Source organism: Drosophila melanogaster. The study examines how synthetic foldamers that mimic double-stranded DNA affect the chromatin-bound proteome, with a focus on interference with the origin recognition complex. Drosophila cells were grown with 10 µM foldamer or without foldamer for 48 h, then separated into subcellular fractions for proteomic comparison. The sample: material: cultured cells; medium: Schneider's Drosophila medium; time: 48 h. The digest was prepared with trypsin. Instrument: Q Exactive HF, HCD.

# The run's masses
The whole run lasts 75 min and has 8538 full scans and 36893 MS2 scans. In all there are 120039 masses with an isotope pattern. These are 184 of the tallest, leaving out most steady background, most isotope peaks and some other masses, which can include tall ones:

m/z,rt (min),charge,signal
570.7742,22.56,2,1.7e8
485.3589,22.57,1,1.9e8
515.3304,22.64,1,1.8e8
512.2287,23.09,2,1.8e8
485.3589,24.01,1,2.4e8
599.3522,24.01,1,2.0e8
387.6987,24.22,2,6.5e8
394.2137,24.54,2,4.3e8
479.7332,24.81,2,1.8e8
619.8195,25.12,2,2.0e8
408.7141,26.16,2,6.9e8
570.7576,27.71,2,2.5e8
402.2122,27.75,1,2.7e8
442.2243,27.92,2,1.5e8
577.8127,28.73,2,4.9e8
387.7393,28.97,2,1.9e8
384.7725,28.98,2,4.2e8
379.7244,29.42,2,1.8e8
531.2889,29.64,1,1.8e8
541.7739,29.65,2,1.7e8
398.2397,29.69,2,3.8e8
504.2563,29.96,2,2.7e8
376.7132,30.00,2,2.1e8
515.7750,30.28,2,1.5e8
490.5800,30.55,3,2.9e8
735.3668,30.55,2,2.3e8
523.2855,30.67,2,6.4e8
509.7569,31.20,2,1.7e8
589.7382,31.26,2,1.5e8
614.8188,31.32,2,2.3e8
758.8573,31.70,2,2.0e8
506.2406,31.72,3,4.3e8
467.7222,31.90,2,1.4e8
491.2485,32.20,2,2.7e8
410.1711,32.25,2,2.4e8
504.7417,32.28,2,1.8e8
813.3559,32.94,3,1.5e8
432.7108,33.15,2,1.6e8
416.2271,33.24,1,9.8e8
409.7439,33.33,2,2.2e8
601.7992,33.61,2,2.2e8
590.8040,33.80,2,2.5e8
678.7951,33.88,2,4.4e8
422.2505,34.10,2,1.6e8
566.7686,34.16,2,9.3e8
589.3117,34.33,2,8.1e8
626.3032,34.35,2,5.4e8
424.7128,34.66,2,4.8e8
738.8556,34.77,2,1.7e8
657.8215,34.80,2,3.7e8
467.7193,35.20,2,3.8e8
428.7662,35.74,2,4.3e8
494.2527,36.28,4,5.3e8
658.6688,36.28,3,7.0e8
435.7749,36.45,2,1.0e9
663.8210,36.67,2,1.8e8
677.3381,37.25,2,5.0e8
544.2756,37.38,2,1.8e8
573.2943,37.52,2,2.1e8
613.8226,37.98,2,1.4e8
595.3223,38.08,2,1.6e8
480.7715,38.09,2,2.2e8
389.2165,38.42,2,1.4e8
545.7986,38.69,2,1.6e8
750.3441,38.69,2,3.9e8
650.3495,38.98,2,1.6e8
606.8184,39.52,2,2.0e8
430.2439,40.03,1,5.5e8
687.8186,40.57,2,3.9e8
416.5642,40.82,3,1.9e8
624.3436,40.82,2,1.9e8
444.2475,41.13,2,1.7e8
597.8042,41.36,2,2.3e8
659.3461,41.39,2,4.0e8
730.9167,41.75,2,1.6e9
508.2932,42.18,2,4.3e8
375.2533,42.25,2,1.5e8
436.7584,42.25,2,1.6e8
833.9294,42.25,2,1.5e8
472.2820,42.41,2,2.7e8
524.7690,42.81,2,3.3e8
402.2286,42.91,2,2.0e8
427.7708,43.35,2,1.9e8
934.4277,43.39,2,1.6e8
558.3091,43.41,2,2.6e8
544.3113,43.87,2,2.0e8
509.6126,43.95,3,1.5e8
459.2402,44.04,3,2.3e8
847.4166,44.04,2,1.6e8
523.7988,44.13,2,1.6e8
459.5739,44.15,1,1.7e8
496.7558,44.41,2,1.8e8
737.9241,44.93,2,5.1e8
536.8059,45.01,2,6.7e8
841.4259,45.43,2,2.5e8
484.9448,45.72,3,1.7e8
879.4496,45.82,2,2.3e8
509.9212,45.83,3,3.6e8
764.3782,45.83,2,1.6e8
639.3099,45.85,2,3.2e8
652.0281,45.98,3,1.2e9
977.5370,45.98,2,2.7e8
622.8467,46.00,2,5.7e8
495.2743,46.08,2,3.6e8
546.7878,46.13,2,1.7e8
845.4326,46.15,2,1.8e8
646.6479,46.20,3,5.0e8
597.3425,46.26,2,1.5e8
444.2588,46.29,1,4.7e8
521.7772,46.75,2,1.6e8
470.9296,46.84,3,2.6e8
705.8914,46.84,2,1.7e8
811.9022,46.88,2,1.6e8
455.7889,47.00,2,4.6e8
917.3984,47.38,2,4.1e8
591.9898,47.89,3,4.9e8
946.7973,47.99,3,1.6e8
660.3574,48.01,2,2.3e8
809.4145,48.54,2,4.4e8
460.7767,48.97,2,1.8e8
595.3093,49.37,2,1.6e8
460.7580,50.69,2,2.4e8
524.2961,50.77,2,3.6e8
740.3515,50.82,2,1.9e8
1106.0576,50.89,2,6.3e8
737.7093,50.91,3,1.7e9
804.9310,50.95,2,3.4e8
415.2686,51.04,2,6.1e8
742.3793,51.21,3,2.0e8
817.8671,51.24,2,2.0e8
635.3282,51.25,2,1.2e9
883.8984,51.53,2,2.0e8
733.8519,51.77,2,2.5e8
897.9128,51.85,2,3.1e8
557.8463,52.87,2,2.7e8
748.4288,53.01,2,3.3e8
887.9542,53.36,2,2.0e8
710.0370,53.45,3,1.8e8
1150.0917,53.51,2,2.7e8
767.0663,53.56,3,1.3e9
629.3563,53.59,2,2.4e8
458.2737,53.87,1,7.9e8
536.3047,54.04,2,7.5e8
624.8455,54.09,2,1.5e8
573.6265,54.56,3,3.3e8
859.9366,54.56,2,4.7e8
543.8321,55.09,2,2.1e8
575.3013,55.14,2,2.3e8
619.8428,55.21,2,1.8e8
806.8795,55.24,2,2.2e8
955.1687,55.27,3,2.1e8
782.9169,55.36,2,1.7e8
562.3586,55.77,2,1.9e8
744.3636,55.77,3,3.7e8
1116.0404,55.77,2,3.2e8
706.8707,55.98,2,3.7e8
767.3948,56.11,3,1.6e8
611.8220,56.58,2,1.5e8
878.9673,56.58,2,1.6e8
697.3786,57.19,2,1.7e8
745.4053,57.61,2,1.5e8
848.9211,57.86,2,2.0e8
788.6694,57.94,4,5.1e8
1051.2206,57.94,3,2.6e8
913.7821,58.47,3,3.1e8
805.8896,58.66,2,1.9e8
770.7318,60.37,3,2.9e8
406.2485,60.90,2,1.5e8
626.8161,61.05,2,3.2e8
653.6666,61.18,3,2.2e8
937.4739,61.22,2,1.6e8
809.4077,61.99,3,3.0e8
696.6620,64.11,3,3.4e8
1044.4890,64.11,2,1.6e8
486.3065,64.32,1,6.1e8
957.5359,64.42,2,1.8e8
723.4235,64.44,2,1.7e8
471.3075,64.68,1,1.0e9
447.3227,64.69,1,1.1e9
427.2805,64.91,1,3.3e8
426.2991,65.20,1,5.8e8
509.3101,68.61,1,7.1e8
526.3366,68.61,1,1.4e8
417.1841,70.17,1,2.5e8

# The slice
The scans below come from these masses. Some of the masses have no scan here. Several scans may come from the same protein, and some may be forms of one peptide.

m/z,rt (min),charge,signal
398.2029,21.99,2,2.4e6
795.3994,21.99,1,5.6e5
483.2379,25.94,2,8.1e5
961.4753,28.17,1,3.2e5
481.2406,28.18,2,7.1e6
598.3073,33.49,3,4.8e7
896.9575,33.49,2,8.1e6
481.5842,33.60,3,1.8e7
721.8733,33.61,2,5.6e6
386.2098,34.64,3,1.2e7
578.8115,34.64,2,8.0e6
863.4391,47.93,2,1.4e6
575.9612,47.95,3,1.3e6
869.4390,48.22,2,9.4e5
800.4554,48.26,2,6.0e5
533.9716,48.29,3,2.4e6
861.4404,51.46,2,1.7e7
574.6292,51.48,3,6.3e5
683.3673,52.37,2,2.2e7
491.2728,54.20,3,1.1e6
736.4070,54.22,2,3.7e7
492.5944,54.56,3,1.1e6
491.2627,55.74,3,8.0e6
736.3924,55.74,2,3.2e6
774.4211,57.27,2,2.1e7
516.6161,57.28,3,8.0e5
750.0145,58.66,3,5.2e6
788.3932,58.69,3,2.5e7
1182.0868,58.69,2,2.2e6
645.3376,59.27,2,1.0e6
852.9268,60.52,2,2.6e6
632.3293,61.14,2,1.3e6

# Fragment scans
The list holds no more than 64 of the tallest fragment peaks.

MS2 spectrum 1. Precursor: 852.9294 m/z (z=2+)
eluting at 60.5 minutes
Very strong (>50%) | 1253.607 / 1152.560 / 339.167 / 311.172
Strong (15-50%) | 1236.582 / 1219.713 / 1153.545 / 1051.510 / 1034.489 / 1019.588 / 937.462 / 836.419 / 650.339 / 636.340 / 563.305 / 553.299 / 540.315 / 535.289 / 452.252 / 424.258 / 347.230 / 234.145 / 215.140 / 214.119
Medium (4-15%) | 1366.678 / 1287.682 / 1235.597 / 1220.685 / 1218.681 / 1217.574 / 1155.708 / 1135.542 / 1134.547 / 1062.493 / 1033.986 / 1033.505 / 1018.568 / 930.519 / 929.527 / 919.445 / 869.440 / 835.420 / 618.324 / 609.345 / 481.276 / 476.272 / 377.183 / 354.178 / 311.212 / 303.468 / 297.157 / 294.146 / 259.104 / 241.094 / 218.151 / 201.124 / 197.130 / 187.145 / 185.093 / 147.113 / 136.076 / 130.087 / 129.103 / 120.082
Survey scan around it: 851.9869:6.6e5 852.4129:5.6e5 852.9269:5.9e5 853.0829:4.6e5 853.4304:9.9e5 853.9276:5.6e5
Sequences that fit:
1. [-17.0265]-QNILTTNTWSSELSK, high
Interpreted peaks:
y1: 147.113
y2: 234.145
y3: 347.230
y4: 476.272
y5: 563.305
y6: 650.339
y7: 836.419
y8: 937.462
y9: 1051.510
y10: 1152.560
y11: 1253.607
y12: 1366.678
b3: 339.167
b4: 452.252
b5: 553.299
b8: 869.440
y1-H2O: 129.103
y1-NH3: 130.087
y8-H2O: 919.445
y9-H2O: 1033.505
y9-NH3: 1034.489
y10-H2O: 1134.547
y10-NH3: 1135.542
y11-H2O: 1235.597
y11-NH3: 1236.582
b5-H2O: 535.289
b6-H2O: 636.340
a3: 311.172
a4: 424.258
internal LT-CO: 187.145
internal LT-H2O: 197.130
internal LS: 201.124
internal LT: 215.140

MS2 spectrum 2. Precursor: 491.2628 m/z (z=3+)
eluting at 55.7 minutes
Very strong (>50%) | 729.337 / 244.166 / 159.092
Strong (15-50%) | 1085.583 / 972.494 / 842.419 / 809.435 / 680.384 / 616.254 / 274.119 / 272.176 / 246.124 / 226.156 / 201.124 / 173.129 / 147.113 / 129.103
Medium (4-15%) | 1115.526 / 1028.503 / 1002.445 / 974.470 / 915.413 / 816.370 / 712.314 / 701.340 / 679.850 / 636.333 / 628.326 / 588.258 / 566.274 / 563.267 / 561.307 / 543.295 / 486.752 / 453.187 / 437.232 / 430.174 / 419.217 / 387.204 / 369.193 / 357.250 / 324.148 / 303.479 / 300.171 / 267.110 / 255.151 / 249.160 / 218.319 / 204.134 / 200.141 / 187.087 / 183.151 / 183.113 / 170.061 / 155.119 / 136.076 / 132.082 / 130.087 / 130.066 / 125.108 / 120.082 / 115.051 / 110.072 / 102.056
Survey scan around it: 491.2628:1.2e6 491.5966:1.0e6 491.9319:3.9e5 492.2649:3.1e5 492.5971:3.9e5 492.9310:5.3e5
Sequences that fit:
1. LSWIYEHWIPK, high
Interpreted peaks:
y1: 147.113
y2: 244.166
y3: 357.250
y5: 680.384
y6: 809.435
y7: 972.494
y7^2+: 486.752
y8: 1085.583
y8^2+: 543.295
y9^2+: 636.333
y10^2+: 679.850
b2: 201.124
b3: 387.204
b8: 1115.526
y1-H2O: 129.103
y1-NH3: 130.087
y2-H2O: 226.156
b2-H2O: 183.113
b3-H2O: 369.193
a2: 173.129
internal SW-CO: 246.124
internal EH: 267.110
internal WI-CO: 272.176
internal SW: 274.119
internal WI: 300.171
internal HW: 324.148
internal YEH: 430.174
internal HWI: 437.232
internal EHW: 453.187
internal EHWI: 566.274
internal YEHW: 616.254
immonium E: 102.056
immonium H: 110.072
immonium Y: 136.076
immonium W: 159.092

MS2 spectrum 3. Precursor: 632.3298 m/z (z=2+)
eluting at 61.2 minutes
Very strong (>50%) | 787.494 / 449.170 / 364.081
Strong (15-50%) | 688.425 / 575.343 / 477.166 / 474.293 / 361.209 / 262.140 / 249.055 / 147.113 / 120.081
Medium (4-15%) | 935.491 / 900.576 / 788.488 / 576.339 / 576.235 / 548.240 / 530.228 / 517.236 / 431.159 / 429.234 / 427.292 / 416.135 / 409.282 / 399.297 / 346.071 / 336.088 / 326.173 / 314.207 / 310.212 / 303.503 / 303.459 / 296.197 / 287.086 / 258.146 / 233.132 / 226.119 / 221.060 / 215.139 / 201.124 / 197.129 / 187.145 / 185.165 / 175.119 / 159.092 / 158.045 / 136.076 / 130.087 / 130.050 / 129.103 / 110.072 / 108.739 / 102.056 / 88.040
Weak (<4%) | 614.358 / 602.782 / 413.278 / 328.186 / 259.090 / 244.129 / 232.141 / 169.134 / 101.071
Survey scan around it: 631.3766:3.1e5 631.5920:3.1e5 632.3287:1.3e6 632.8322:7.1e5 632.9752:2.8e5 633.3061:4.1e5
Sequences that fit:
1. C[+47.9847]PDIVITLVDK, low
Interpreted peaks:
y1: 147.113
y2: 262.140
y3: 361.209
y4: 474.293
y5: 575.343
y6: 688.425
y7: 787.494
y8: 900.576
b2: 249.055
b3: 364.081
b4: 477.166
b5: 576.235
y1-H2O: 129.103
y1-NH3: 130.087
y2-H2O: 244.129
b3-H2O: 346.071
a2: 221.060
a3: 336.088
a4: 449.170
a5: 548.240
internal IT-CO: 187.145
internal IT-H2O: 197.129
internal IT: 215.139
internal VIT-H2O: 296.197
internal VIT: 314.207
internal PDI: 326.173
internal DIV: 328.186
internal IVIT: 427.292
internal TLVD: 429.234
immonium D: 88.040

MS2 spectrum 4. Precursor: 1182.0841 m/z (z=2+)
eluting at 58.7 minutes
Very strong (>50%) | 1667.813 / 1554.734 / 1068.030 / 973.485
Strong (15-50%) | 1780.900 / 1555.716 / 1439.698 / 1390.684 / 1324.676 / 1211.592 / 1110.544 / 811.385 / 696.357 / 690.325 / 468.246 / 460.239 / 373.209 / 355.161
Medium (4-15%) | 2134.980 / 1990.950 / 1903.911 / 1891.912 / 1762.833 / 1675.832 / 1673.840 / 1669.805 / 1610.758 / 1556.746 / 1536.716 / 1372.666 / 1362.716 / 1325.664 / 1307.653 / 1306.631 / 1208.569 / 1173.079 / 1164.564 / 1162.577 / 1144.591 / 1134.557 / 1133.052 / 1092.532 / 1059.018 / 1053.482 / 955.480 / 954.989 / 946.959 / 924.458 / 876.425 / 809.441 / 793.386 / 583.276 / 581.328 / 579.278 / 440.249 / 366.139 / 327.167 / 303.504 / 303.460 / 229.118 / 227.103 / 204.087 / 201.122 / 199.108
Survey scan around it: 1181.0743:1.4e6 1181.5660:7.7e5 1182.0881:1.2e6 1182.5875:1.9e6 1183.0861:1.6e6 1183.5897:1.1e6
Sequences that fit:
1. VEPEQIIDDLTHPSVTESPEK, high
Interpreted peaks:
y3: 373.209
y4: 460.239
y6: 690.325
y8: 876.425
y9: 973.485
y10: 1110.544
y11: 1211.592
y12: 1324.676
y13: 1439.698
y14: 1554.734
y15: 1667.813
y16: 1780.900
y17^2+: 954.989
y19^2+: 1068.030
b2: 229.118
b5: 583.276
b6: 696.357
b7: 809.441
b12: 1390.684
b15: 1673.840
b18: 1990.950
y9-H2O: 955.480
y10-H2O: 1092.532
y12-NH3: 1307.653
y14-H2O: 1536.716
y19-H2O^2+: 1059.018
b12-H2O: 1372.666
a2: 201.122
parent-H2O^2+: 1173.079
internal EP-CO: 199.108
internal EP: 227.103
internal PEQ: 355.161
internal PEQI: 468.246
internal PEQII: 581.328

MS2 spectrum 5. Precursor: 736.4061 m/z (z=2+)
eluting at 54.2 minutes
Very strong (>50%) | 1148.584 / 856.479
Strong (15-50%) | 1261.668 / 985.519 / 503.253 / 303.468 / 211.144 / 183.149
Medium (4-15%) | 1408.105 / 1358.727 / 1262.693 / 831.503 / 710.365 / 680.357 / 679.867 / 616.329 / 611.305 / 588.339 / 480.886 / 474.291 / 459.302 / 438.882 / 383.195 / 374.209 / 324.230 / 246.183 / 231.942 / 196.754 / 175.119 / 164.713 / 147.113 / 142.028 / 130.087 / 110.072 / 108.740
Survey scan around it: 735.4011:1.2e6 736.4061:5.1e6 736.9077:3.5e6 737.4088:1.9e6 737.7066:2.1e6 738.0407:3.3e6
Sequences that fit:
1. LPIYEPGLDEVVK, high
Interpreted peaks:
y1: 147.113
y2: 246.183
y4: 474.291
y8: 856.479
y9: 985.519
y10: 1148.584
y11: 1261.668
y12: 1358.727
y12^2+: 679.867
b2: 211.144
b3: 324.230
b5: 616.329
y1-NH3: 130.087
a2: 183.149
a5: 588.339
internal PIY: 374.209
internal PGLD: 383.195
internal PIYE: 503.253
internal PGLDEV: 611.305

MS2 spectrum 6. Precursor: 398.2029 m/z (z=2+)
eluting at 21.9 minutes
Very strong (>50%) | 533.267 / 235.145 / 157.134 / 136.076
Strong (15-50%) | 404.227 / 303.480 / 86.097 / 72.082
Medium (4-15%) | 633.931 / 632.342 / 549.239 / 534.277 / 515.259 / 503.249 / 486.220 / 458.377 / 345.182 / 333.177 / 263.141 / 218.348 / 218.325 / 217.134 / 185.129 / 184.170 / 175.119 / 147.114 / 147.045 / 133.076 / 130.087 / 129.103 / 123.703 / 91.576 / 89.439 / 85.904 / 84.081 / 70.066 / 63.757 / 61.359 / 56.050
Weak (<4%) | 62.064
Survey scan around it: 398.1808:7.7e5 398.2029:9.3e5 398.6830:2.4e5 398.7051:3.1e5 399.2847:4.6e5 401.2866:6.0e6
Sequences that fit:
1. YVESAAR, fairly high
Interpreted peaks:
y1: 175.119
y4: 404.227
y5: 533.267
y6: 632.342
b2: 263.141
y5-H2O: 515.259
a2: 235.145
immonium V: 72.082
immonium Y: 136.076

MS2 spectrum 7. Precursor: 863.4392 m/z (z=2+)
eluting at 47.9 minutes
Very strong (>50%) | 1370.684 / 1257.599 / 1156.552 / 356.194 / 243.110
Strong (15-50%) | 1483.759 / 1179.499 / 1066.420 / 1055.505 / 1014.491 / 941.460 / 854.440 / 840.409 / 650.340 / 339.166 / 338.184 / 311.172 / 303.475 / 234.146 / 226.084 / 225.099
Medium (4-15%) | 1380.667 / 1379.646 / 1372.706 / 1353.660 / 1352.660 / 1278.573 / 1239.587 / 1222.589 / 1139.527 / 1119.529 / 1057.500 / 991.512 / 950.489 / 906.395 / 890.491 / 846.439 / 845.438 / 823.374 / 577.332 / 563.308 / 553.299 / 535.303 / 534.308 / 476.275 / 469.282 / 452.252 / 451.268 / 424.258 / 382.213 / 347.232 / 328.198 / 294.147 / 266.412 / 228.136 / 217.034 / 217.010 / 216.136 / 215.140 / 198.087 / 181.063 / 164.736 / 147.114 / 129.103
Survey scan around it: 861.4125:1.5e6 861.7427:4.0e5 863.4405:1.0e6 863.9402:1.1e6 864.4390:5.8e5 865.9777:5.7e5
Compared with scan 1, this peptide measures about 21.02 Da heavier. The peaks in common include scan 1's y1, y2, y3, y4, y5 and y6.
Sequences that fit:
1. QNILTTNTW[+3.9949]SSELSK, fairly high
Interpreted peaks:
y1: 147.114
y2: 234.146
y3: 347.232
y4: 476.275
y5: 563.308
y6: 650.340
y7: 840.409
y8: 941.460
y9: 1055.505
y10: 1156.552
y11: 1257.599
y12: 1370.684
y13: 1483.759
b2: 243.110
b3: 356.194
b4: 469.282
b12: 1379.646
y1-H2O: 129.103
y2-H2O: 216.136
y7-NH3: 823.374
y10-NH3: 1139.527
y11-H2O: 1239.587
y12-H2O: 1352.660
y12-NH3: 1353.660
b2-H2O: 225.099
b2-NH3: 226.084
b3-H2O: 338.184
b3-NH3: 339.166
b4-H2O: 451.268
b4-NH3: 452.252
b5-NH3: 553.299
a3: 328.198
parent-H2O^2+: 854.440
internal LT: 215.140
internal NI: 228.136

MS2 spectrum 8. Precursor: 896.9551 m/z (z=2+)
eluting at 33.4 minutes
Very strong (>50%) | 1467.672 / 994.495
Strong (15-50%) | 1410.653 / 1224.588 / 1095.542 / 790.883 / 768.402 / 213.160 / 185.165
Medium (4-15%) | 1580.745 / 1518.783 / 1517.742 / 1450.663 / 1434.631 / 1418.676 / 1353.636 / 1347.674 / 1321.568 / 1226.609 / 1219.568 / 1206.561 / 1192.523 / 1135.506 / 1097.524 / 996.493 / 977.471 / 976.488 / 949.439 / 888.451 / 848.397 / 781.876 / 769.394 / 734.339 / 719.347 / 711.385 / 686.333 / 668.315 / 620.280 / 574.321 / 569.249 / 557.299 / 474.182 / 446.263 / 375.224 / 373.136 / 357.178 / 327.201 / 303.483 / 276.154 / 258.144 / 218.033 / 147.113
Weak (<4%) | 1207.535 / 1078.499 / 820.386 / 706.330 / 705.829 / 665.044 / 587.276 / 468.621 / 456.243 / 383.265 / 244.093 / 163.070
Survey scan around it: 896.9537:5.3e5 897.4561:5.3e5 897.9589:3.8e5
Sequences that fit:
1. VLIGGEETPEGHQAVEK, high
Interpreted peaks:
y1: 147.113
y2: 276.154
y3: 375.224
y4: 446.263
y5: 574.321
y6: 711.385
y7: 768.402
y9: 994.495
y10: 1095.542
y11: 1224.588
y12: 1353.636
y13: 1410.653
y13^2+: 705.829
y14: 1467.672
y14^2+: 734.339
y15: 1580.745
y15^2+: 790.883
b2: 213.160
b4: 383.265
b14: 1418.676
b15: 1517.742
y2-H2O: 258.144
y5-NH3: 557.299
y9-H2O: 976.488
y9-NH3: 977.471
y11-H2O: 1206.561
y12-H2O^2+: 668.315
y14-NH3: 1450.663
y15-H2O^2+: 781.876
a2: 185.165
parent-NH3^2+: 888.451
internal GGE: 244.093
internal IGGE: 357.178
internal GGEE: 373.136
internal PEGHQA: 620.280
y13^2+ isotope: 706.330

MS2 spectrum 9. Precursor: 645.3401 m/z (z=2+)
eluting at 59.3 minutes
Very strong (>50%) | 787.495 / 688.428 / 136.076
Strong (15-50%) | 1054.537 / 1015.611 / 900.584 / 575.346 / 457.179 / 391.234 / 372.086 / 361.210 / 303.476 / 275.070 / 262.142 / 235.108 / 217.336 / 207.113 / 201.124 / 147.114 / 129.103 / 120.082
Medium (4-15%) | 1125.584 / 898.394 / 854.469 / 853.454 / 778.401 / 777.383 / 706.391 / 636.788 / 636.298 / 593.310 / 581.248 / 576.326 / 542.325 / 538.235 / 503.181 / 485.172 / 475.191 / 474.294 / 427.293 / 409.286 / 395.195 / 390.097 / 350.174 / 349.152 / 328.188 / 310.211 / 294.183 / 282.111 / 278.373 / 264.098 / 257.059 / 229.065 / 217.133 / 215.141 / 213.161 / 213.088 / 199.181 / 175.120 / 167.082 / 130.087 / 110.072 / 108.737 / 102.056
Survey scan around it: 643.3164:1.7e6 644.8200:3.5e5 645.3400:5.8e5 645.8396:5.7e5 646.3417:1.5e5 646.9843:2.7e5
Sequences that fit:
1. C[+58.0055]P[+15.9949]DIVITLVDK, low
Interpreted peaks:
y1: 147.114
y2: 262.142
y3: 361.210
y4: 474.294
y5: 575.346
y6: 688.428
y7: 787.495
y8: 900.584
y9: 1015.611
b2: 275.070
b3: 390.097
b4: 503.181
y1-H2O: 129.103
y1-NH3: 130.087
b2-H2O: 257.059
b3-H2O: 372.086
b4-H2O: 485.172
a4: 475.191
internal DIV: 328.188
internal IVIT: 427.293

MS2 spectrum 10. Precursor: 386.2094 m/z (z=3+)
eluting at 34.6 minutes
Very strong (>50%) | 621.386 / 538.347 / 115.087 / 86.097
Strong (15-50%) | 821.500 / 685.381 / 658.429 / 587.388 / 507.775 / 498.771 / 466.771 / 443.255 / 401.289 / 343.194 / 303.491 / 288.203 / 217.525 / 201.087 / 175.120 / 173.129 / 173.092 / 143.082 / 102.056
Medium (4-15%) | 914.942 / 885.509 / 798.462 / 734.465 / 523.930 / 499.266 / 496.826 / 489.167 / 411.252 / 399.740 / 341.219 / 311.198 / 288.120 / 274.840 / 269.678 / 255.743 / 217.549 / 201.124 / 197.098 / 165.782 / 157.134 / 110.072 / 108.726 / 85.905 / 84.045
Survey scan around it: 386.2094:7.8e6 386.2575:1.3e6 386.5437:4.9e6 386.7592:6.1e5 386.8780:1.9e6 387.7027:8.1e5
Sequences that fit:
1. AAESIM[+15.9949]HILR, high
Interpreted peaks:
y1: 175.120
y2: 288.203
y3: 401.289
y4: 538.347
y4^2+: 269.678
y5: 685.381
y5^2+: 343.194
y6: 798.462
y6^2+: 399.740
y7: 885.509
y7^2+: 443.255
y8^2+: 507.775
b2: 143.082
y5-CH4SO: 621.386
y5-CH4SO^2+: 311.198
y7-CH4SO: 821.500
y7-CH4SO^2+: 411.252
y8-H2O^2+: 498.771
y8-NH3^2+: 499.266
a2: 115.087
internal AE-CO: 173.092
internal SI-CO: 173.129
internal AE: 201.087
internal SI: 201.124
internal AES: 288.120
immonium E-H2O: 84.045
immonium L/I: 86.097
immonium E: 102.056
immonium H: 110.072

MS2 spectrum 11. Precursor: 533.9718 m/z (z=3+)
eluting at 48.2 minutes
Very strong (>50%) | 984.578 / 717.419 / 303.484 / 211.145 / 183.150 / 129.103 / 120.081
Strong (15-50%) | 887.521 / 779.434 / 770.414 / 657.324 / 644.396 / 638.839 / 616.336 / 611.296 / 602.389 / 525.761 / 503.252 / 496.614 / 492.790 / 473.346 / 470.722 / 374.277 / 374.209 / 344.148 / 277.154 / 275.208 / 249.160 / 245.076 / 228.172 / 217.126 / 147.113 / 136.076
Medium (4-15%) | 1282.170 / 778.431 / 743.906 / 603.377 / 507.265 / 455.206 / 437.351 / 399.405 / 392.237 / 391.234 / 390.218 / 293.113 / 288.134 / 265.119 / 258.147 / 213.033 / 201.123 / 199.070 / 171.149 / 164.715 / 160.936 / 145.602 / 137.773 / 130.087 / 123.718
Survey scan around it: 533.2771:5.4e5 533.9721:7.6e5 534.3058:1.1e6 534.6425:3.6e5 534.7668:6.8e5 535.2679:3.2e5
Against scan 5, the neutral mass is about 128.10 Da heavier. The peaks in common include that scan's b2, b5 and y1. Moved by the same mass, divided by the ion's charge: that scan's y2 to 374.277 (y3 here), y4 to 602.389 (y5 here), y8 to 984.578 (y9 here), y12^2+ to 743.906 (y13^2+ here).
Sequences that fit:
1. LPIYEPGLDEVVKK, high
Interpreted peaks:
y1: 147.113
y2: 275.208
y3: 374.277
y4: 473.346
y5: 602.389
y6: 717.419
y8: 887.521
y9: 984.578
y9^2+: 492.790
y11^2+: 638.839
y13^2+: 743.906
b2: 211.145
b5: 616.336
b7: 770.414
y1-H2O: 129.103
y1-NH3: 130.087
a2: 183.150
internal VK: 228.172
internal DE: 245.076
internal IY-CO: 249.160
internal YE-CO: 265.119
internal IY: 277.154
internal YE: 293.113
internal DEV: 344.148
internal PIY: 374.209
internal PIYE: 503.252
internal PIYEPG: 657.324
immonium Y: 136.076

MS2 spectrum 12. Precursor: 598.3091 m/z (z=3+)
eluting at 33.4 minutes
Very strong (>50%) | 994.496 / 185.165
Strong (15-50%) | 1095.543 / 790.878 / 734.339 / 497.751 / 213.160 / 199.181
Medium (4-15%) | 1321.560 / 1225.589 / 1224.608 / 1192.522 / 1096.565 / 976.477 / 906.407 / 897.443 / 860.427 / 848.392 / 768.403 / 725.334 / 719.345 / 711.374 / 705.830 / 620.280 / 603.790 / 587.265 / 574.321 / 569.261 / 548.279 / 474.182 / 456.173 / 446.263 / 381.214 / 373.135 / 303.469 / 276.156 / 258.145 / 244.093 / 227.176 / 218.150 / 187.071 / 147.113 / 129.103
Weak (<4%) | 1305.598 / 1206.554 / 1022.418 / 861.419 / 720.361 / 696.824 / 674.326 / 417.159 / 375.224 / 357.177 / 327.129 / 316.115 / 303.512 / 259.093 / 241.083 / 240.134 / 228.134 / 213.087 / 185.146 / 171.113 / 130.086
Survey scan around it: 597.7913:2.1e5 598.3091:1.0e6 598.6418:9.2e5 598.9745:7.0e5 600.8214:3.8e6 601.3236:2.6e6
Same neutral mass as scan 8, at another charge and at about the same time. Recurring here: scan 8's y5, y6, y7, y9, y10, y13^2+, y14^2+ and y15^2+.
Sequences that fit:
1. VLIGGEETPEGHQAVEK, high
Interpreted peaks:
y1: 147.113
y2: 276.156
y3: 375.224
y4: 446.263
y5: 574.321
y6: 711.374
y7: 768.403
y8: 897.443
y9: 994.496
y9^2+: 497.751
y10: 1095.543
y10^2+: 548.279
y13^2+: 705.830
y14^2+: 734.339
y15^2+: 790.878
b2: 213.160
b13^2+: 674.326
y1-H2O: 129.103
y1-NH3: 130.086
y2-H2O: 258.145
y9-H2O: 976.477
y11-H2O^2+: 603.790
y13-H2O^2+: 696.824
y14-H2O^2+: 725.334
a2: 185.165
internal IG: 171.113
internal GE: 187.071
internal LI-CO: 199.181
internal LI: 227.176
internal IGG: 228.134
internal EE-H2O: 241.083
internal GGE: 244.093
internal EE: 259.093
internal GEE: 316.115
internal IGGE: 357.177
internal GGEE: 373.135
internal PEGHQA: 620.280

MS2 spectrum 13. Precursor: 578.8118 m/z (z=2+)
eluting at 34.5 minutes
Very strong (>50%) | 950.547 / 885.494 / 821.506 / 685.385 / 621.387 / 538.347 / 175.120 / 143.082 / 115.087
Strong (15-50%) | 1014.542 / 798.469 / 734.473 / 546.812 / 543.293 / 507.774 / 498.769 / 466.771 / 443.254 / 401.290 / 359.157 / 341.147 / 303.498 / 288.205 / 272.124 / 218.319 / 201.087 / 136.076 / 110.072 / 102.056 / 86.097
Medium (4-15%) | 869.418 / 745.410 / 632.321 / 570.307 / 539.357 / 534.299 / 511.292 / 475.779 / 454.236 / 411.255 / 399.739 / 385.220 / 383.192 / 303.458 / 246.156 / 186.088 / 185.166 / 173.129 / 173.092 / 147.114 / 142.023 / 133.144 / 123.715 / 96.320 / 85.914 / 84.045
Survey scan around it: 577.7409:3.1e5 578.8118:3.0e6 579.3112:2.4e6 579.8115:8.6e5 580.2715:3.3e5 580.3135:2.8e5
The same neutral mass as scan 10, in a different charge state and at about the same time. The peaks in common include that scan's y3, y4, y5, y6, y6^2+, y7, y7^2+ and y8^2+.
Sequences that fit:
1. AAESIM[+15.9949]HILR, high
Interpreted peaks:
y1: 175.120
y2: 288.205
y3: 401.290
y4: 538.347
y5: 685.385
y6: 798.469
y6^2+: 399.739
y7: 885.494
y7^2+: 443.254
y8: 1014.542
y8^2+: 507.774
y9^2+: 543.293
b2: 143.082
b3: 272.124
b4: 359.157
b8: 869.418
y5-CH4SO: 621.387
y6-CH4SO: 734.473
y7-CH4SO: 821.506
y7-CH4SO^2+: 411.255
y8-CH4SO: 950.547
y8-CH4SO^2+: 475.779
y8-H2O^2+: 498.769
y9-CH4SO^2+: 511.292
b4-H2O: 341.147
b5-H2O: 454.236
a2: 115.087
parent-CH4SO^2+: 546.812
parent-NH3^2+: 570.307
internal AE-CO: 173.092
internal AE: 201.087
immonium E-H2O: 84.045
immonium L/I: 86.097
immonium E: 102.056
immonium H: 110.072

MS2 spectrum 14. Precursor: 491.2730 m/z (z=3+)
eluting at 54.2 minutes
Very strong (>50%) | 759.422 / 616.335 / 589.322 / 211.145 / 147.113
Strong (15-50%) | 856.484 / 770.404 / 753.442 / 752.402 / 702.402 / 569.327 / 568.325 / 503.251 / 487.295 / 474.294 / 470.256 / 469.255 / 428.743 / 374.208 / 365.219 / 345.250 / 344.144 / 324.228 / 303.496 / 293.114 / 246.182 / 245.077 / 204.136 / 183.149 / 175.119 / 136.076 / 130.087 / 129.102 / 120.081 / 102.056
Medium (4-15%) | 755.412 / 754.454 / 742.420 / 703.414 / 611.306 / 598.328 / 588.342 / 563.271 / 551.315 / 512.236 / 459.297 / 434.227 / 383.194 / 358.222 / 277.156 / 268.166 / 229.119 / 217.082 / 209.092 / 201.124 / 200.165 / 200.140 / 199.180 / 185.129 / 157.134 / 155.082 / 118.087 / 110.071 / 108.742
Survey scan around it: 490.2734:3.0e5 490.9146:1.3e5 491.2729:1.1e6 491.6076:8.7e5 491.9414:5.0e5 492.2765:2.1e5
The same neutral mass as scan 5, at another charge and at about the same time. Shared peaks include scan 5's b2, b3, b5, y1, y2, y4 and y8.
Sequences that fit:
1. LPIYEPGLDEVVK, high
Interpreted peaks:
y1: 147.113
y2: 246.182
y3: 345.250
y4: 474.294
y5: 589.322
y6: 702.402
y7: 759.422
y8: 856.484
y8^2+: 428.743
b2: 211.145
b3: 324.228
b4: 487.295
b5: 616.335
b7: 770.404
y1-H2O: 129.102
y1-NH3: 130.087
b5-H2O: 598.328
b7-H2O: 752.402
a2: 183.149
a4: 459.297
a5: 588.342
internal PG: 155.082
internal LD-CO: 201.124
internal DE-CO: 217.082
internal LD: 229.119
internal DE: 245.077
internal PGL: 268.166
internal IY: 277.156
internal YE: 293.114
internal DEV: 344.144
internal PIY: 374.208
internal PGLD: 383.194
internal PIYE: 503.251
internal PGLDE: 512.236
internal PGLDEV: 611.306
immonium E: 102.056
immonium Y: 136.076

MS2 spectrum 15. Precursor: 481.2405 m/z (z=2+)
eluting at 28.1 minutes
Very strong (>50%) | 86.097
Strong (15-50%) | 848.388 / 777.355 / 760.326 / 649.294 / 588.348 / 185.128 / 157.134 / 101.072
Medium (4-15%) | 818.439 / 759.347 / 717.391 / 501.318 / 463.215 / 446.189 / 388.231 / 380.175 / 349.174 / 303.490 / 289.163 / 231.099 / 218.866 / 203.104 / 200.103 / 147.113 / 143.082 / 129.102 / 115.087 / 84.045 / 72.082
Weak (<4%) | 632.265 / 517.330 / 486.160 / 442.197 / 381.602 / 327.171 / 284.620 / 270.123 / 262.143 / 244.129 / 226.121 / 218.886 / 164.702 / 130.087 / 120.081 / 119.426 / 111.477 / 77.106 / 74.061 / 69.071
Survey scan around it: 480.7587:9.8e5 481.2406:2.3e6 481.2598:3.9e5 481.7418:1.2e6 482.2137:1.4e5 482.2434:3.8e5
Sequences that fit:
1. IAQWNSDK, high
Interpreted peaks:
y1: 147.113
y2: 262.143
y3: 349.174
y4: 463.215
y5: 649.294
y6: 777.355
y7: 848.388
b2: 185.128
y1-H2O: 129.102
y1-NH3: 130.087
y2-H2O: 244.129
y4-NH3: 446.189
y5-NH3: 632.265
y6-H2O: 759.347
y6-NH3: 760.326
y6-H2O^2+: 380.175
a2: 157.134
internal AQ: 200.103
immonium Q-NH3: 84.045
immonium L/I: 86.097
immonium Q: 101.072

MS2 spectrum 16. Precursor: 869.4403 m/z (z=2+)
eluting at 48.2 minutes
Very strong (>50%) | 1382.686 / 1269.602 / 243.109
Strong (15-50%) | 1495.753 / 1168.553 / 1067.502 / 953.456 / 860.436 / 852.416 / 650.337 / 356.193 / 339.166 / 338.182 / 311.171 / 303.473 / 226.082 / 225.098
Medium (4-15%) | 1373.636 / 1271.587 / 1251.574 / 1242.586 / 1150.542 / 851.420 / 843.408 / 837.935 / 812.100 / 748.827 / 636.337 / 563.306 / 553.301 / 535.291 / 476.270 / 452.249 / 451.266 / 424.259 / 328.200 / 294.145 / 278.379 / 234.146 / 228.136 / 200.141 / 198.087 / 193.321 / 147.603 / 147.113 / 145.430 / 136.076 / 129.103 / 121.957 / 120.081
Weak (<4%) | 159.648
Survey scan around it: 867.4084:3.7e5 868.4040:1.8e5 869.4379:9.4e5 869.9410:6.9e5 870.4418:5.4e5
Compared with scan 7, this peptide measures about 12.00 Da heavier. The peaks in common include that scan's b2, b3, y1, y2, y4, y5 and y6. Moved by the same mass: that scan's y7 to 852.416, y8 to 953.456, y9 to 1067.502, y10 to 1168.553, y11 to 1269.602.
Sequences that fit:
1. QNILTTNTW[+15.9949]SSELSK, fairly high
Interpreted peaks:
y1: 147.113
y2: 234.146
y4: 476.270
y5: 563.306
y6: 650.337
y7: 852.416
y8: 953.456
y9: 1067.502
y10: 1168.553
y11: 1269.602
y12: 1382.686
y13: 1495.753
b2: 243.109
b3: 356.193
y1-H2O: 129.103
y10-H2O: 1150.542
y11-H2O: 1251.574
b2-H2O: 225.098
b2-NH3: 226.082
b3-H2O: 338.182
b3-NH3: 339.166
b4-H2O: 451.266
b4-NH3: 452.249
b5-NH3: 553.301
b12-H2O: 1373.636
a3: 328.200
parent-H2O^2+: 860.436
internal NI-CO: 200.141
internal NI: 228.136

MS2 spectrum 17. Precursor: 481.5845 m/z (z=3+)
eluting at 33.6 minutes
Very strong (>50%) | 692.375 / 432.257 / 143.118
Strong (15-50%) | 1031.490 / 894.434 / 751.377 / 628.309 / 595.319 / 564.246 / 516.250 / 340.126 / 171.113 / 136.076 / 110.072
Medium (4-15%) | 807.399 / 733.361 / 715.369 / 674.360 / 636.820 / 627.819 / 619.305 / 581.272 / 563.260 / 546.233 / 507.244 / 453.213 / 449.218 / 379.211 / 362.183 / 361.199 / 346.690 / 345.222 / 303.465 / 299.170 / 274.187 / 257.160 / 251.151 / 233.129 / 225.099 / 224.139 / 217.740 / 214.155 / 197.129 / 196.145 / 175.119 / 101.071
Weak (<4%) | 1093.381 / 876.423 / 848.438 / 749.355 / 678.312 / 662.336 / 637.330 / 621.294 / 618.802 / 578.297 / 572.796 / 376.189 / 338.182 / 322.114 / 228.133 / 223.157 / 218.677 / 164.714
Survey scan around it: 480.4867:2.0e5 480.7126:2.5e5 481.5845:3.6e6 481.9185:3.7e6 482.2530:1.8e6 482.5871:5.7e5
Sequences that fit:
1. AVQIHSDPYSAVR, high
Interpreted peaks:
y1: 175.119
y2: 274.187
y3: 345.222
y4: 432.257
y5: 595.319
y6: 692.375
y6^2+: 346.690
y7: 807.399
y8: 894.434
y9: 1031.490
y9^2+: 516.250
y10^2+: 572.796
y11^2+: 636.820
b2: 171.113
b3: 299.170
b7: 751.377
b7^2+: 376.189
y2-NH3: 257.160
y5-NH3: 578.297
y6-H2O: 674.360
y8-H2O: 876.423
y9-H2O^2+: 507.244
y11-H2O^2+: 627.819
y11-NH3^2+: 628.309
b7-H2O: 733.361
a2: 143.118
internal IH-CO: 223.157
internal HS: 225.099
internal VQ: 228.133
internal IH: 251.151
internal HSD-H2O: 322.114
internal IHS: 338.182
internal HSD: 340.126
internal QIH: 379.211
internal IHSD: 453.213
immonium Q: 101.071
immonium H: 110.072
immonium Y: 136.076

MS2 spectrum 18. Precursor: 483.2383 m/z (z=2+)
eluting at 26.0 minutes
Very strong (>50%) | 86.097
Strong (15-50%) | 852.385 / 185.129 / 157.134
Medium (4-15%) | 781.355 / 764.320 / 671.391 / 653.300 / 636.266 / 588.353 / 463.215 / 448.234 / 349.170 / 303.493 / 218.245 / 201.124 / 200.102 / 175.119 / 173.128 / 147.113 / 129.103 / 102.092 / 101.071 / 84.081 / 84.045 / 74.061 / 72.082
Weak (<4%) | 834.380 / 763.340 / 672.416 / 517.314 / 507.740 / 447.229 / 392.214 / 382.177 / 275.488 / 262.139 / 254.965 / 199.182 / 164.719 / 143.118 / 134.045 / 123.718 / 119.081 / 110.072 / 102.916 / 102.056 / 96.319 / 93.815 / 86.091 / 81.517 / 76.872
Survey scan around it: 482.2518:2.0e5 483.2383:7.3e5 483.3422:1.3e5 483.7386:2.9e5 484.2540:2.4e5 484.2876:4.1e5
Relative to scan 15, the neutral mass is about 4.00 Da heavier. Shared peaks include scan 15's b2, y1, y2, y3 and y4. Moved by the same mass: scan 15's y5 to 653.300, y6 to 781.355, y7 to 852.385.
Sequences that fit:
1. IAQW[+3.9949]NSDK, fairly high
Interpreted peaks:
y1: 147.113
y2: 262.139
y3: 349.170
y4: 463.215
y5: 653.300
y6: 781.355
y7: 852.385
b2: 185.129
y1-H2O: 129.103
y5-NH3: 636.266
y6-H2O: 763.340
y6-NH3: 764.320
y6-H2O^2+: 382.177
y7-H2O: 834.380
a2: 157.134
internal AQ: 200.102
immonium Q-NH3: 84.045
immonium K-NH3: 84.081
immonium L/I: 86.097
immonium Q: 101.071

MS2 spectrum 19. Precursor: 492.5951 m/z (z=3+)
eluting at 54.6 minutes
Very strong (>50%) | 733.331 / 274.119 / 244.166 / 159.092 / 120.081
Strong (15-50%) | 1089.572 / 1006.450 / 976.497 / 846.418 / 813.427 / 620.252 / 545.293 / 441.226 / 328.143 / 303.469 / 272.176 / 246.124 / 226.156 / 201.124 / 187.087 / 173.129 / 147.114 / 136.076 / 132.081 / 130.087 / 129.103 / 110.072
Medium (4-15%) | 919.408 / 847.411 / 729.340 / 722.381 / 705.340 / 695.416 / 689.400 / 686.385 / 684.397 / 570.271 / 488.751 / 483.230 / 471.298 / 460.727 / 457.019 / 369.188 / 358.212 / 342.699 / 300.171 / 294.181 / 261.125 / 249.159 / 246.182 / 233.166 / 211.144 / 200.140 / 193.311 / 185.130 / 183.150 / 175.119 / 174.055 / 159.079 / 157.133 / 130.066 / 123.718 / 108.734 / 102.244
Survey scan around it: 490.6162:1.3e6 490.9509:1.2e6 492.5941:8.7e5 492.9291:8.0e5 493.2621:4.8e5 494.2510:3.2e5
Compared with scan 2, the neutral mass is about 4.00 Da heavier. Shared peaks include that scan's b2, y1 and y2. Moved by the same mass, divided by the ion's charge: scan 2's y5 to 684.397, y6 to 813.427, y7 to 976.497, y7^2+ to 488.751, y8 to 1089.572.
Sequences that fit:
1. LSWIYEHW[+3.9949]IPK, fairly high
Interpreted peaks:
y1: 147.114
y2: 244.166
y5: 684.397
y5^2+: 342.699
y6: 813.427
y7: 976.497
y7^2+: 488.751
y8: 1089.572
y8^2+: 545.293
b2: 201.124
y1-H2O: 129.103
y1-NH3: 130.087
y2-H2O: 226.156
b3-H2O: 369.188
a2: 173.129
internal HW[+3.9949]I: 441.226
internal EHW[+3.9949]I: 570.271
internal YEHW[+3.9949]: 620.252
immonium H: 110.072
immonium Y: 136.076
immonium W: 159.092

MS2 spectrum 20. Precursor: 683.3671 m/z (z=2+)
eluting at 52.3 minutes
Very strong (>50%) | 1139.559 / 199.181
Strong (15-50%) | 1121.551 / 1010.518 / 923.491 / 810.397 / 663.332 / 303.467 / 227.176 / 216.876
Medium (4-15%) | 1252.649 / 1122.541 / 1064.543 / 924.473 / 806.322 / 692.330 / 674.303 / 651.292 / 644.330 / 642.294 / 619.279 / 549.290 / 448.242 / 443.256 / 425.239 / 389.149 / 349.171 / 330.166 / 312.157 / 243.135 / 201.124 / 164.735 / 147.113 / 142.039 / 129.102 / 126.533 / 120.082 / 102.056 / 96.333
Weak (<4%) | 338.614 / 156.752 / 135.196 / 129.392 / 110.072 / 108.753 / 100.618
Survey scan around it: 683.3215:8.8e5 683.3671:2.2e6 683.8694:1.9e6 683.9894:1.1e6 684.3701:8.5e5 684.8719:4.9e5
Sequences that fit:
1. IIESLFNTVSDK, high
Interpreted peaks:
y1: 147.113
y3: 349.171
y4: 448.242
y5: 549.290
y6: 663.332
y7: 810.397
y8: 923.491
y9: 1010.518
y10: 1139.559
y11: 1252.649
b2: 227.176
b4: 443.256
y1-H2O: 129.102
y10-H2O: 1121.551
y10-NH3: 1122.541
b4-H2O: 425.239
a2: 199.181
internal SL: 201.124
internal IE: 243.135
internal IES-H2O: 312.157
internal IES: 330.166
immonium E: 102.056
immonium F: 120.082

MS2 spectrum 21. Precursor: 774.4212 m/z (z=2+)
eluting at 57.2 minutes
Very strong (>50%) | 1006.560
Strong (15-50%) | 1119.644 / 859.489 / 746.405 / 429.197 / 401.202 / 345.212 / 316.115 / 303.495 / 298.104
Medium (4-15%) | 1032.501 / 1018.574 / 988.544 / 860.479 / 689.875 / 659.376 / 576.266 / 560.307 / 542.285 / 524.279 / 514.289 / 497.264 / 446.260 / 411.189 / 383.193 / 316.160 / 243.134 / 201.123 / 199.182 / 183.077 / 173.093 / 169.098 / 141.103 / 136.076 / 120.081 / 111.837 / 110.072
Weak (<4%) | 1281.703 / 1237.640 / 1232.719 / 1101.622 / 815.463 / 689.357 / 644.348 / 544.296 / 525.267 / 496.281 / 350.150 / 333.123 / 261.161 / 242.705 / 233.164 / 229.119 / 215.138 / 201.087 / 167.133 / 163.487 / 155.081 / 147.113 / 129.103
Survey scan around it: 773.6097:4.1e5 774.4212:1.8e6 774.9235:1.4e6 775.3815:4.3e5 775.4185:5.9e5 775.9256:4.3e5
Sequences that fit:
1. EADLIFISVNTPTK, high
Interpreted peaks:
y1: 147.113
y3: 345.212
y4: 446.260
y5: 560.307
y6: 659.376
y7: 746.405
y8: 859.489
y9: 1006.560
y10: 1119.644
y11: 1232.719
b2: 201.087
b3: 316.115
b4: 429.197
b5: 542.285
b6: 689.357
b9: 988.544
y1-H2O: 129.103
y10-H2O: 1101.622
b2-H2O: 183.077
b3-H2O: 298.104
b4-H2O: 411.189
b5-H2O: 524.279
a2: 173.093
a4: 401.202
a5: 514.289
internal IS: 201.123
internal DL: 229.119
internal IF-CO: 233.164
internal IF: 261.161
immonium F: 120.081

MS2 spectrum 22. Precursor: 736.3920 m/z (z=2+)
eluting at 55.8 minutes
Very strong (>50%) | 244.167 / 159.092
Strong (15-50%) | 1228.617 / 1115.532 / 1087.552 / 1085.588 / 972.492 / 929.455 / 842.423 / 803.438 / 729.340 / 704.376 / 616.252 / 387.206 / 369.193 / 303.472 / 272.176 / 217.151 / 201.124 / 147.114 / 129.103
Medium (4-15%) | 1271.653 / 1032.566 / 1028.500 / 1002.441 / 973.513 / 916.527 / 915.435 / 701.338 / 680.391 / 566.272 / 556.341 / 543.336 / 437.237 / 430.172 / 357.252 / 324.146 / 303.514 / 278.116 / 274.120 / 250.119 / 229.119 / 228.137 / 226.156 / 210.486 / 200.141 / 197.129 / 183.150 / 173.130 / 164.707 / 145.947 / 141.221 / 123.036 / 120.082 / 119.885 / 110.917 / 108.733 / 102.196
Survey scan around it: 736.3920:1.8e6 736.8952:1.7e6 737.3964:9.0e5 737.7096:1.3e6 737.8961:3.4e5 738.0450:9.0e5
The same neutral mass as scan 2, in a different charge state and at about the same time. The peaks in common include that scan's b3, b8, y1, y2, y3, y5, y7 and y8.
Sequences that fit:
1. LSWIYEHWIPK, high
Interpreted peaks:
y1: 147.114
y2: 244.167
y3: 357.252
y4: 543.336
y5: 680.391
y7: 972.492
y8: 1085.588
y9: 1271.653
b2: 201.124
b3: 387.206
b7: 929.455
b8: 1115.532
b9: 1228.617
y1-H2O: 129.103
y2-H2O: 226.156
b3-H2O: 369.193
a2: 173.130
internal SW: 274.120
internal HW: 324.146
internal YEH: 430.172
internal EHWI: 566.272
internal YEHW: 616.252
immonium W: 159.092

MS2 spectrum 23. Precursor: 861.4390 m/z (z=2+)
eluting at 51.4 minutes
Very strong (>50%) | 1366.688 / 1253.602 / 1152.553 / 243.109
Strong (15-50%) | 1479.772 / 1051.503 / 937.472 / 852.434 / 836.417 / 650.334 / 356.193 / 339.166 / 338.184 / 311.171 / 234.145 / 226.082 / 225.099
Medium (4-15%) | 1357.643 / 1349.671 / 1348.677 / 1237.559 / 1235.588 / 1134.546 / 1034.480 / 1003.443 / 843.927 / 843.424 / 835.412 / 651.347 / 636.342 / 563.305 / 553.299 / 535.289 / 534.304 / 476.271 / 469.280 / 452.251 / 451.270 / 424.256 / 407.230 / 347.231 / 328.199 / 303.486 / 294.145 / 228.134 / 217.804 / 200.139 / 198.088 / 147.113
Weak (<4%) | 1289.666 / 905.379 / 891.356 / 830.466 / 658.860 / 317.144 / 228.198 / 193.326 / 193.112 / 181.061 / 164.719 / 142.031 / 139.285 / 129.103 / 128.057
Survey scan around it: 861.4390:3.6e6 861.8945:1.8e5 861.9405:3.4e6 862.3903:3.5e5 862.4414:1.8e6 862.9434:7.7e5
Against scan 7, the neutral mass is about 4.00 Da lighter. The peaks in common include scan 7's b3, b4, y1, y2, y3, y4, y5 and y6. Shifted by that mass: that scan's y7 to 836.417, y8 to 937.472, y9 to 1051.503, y10 to 1152.553, y11 to 1253.602.
Sequences that fit:
1. QNILTTNTWSSELSK, high
Interpreted peaks:
y1: 147.113
y2: 234.145
y3: 347.231
y4: 476.271
y5: 563.305
y6: 650.334
y7: 836.417
y8: 937.472
y9: 1051.503
y10: 1152.553
y11: 1253.602
y12: 1366.688
y13: 1479.772
b2: 243.109
b3: 356.193
b4: 469.280
y1-H2O: 129.103
y9-NH3: 1034.480
y10-H2O: 1134.546
y11-H2O: 1235.588
y12-H2O: 1348.677
y12-NH3: 1349.671
b2-H2O: 225.099
b2-NH3: 226.082
b3-H2O: 338.184
b3-NH3: 339.166
b4-H2O: 451.270
b4-NH3: 452.251
b5-NH3: 553.299
b12-H2O: 1357.643
a3: 328.199
parent-H2O^2+: 852.434
internal NI-CO: 200.139
internal NI: 228.134
internal TTN: 317.144

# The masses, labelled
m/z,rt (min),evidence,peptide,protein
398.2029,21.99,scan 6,YVESAAR,sgl
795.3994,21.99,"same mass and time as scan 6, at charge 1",YVESAAR,sgl
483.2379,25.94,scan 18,IAQW[+3.9949]NSDK,sgl
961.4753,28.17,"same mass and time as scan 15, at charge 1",IAQWNSDK,sgl
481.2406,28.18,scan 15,IAQWNSDK,sgl
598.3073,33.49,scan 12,VLIGGEETPEGHQAVEK,sgl
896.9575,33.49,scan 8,VLIGGEETPEGHQAVEK,sgl
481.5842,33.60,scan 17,AVQIHSDPYSAVR,sgl
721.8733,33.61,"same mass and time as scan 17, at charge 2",AVQIHSDPYSAVR,sgl
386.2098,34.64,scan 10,AAESIM[+15.9949]HILR,sgl
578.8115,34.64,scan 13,AAESIM[+15.9949]HILR,sgl
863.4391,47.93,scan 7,QNILTTNTW[+3.9949]SSELSK,sgl
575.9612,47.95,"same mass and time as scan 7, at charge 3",QNILTTNTW[+3.9949]SSELSK,sgl
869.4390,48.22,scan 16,QNILTTNTW[+15.9949]SSELSK,sgl
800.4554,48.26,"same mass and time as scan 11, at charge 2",LPIYEPGLDEVVKK,sgl
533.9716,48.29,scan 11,LPIYEPGLDEVVKK,sgl
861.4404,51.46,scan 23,QNILTTNTWSSELSK,sgl
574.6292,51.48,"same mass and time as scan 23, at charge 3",QNILTTNTWSSELSK,sgl
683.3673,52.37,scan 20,IIESLFNTVSDK,sgl
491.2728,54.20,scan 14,LPIYEPGLDEVVK,sgl
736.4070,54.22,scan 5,LPIYEPGLDEVVK,sgl
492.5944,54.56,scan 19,LSWIYEHW[+3.9949]IPK,sgl
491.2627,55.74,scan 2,LSWIYEHWIPK,sgl
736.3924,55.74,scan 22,LSWIYEHWIPK,sgl
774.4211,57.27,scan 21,EADLIFISVNTPTK,sgl
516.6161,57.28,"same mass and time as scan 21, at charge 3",EADLIFISVNTPTK,sgl
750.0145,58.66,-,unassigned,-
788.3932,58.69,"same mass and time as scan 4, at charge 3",VEPEQIIDDLTHPSVTESPEK,sgl
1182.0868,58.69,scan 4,VEPEQIIDDLTHPSVTESPEK,sgl
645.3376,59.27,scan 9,C[+58.0055]P[+15.9949]DIVITLVDK (only a guess),"sgl, if the peptide is right"
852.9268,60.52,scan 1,[-17.0265]-QNILTTNTWSSELSK,sgl
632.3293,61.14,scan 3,C[+47.9847]PDIVITLVDK (only a guess),"sgl, if the peptide is right"

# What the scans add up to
- Scans 1, 2, 4, 5, 6, 7, 8, 10, 11, 12, 13, 14, 15, 16, 17, 18, 19, 20, 21, 22 and 23: 12 peptides of UDP-glucose 6-dehydrogenase (sgl, O02373). These scans cover residues 38-59, 77-90, 104-110, 132-141, 174-216, 314-325, 367-387 and 391-403 of its 476 residues. Scans 3 and 9 may belong here too.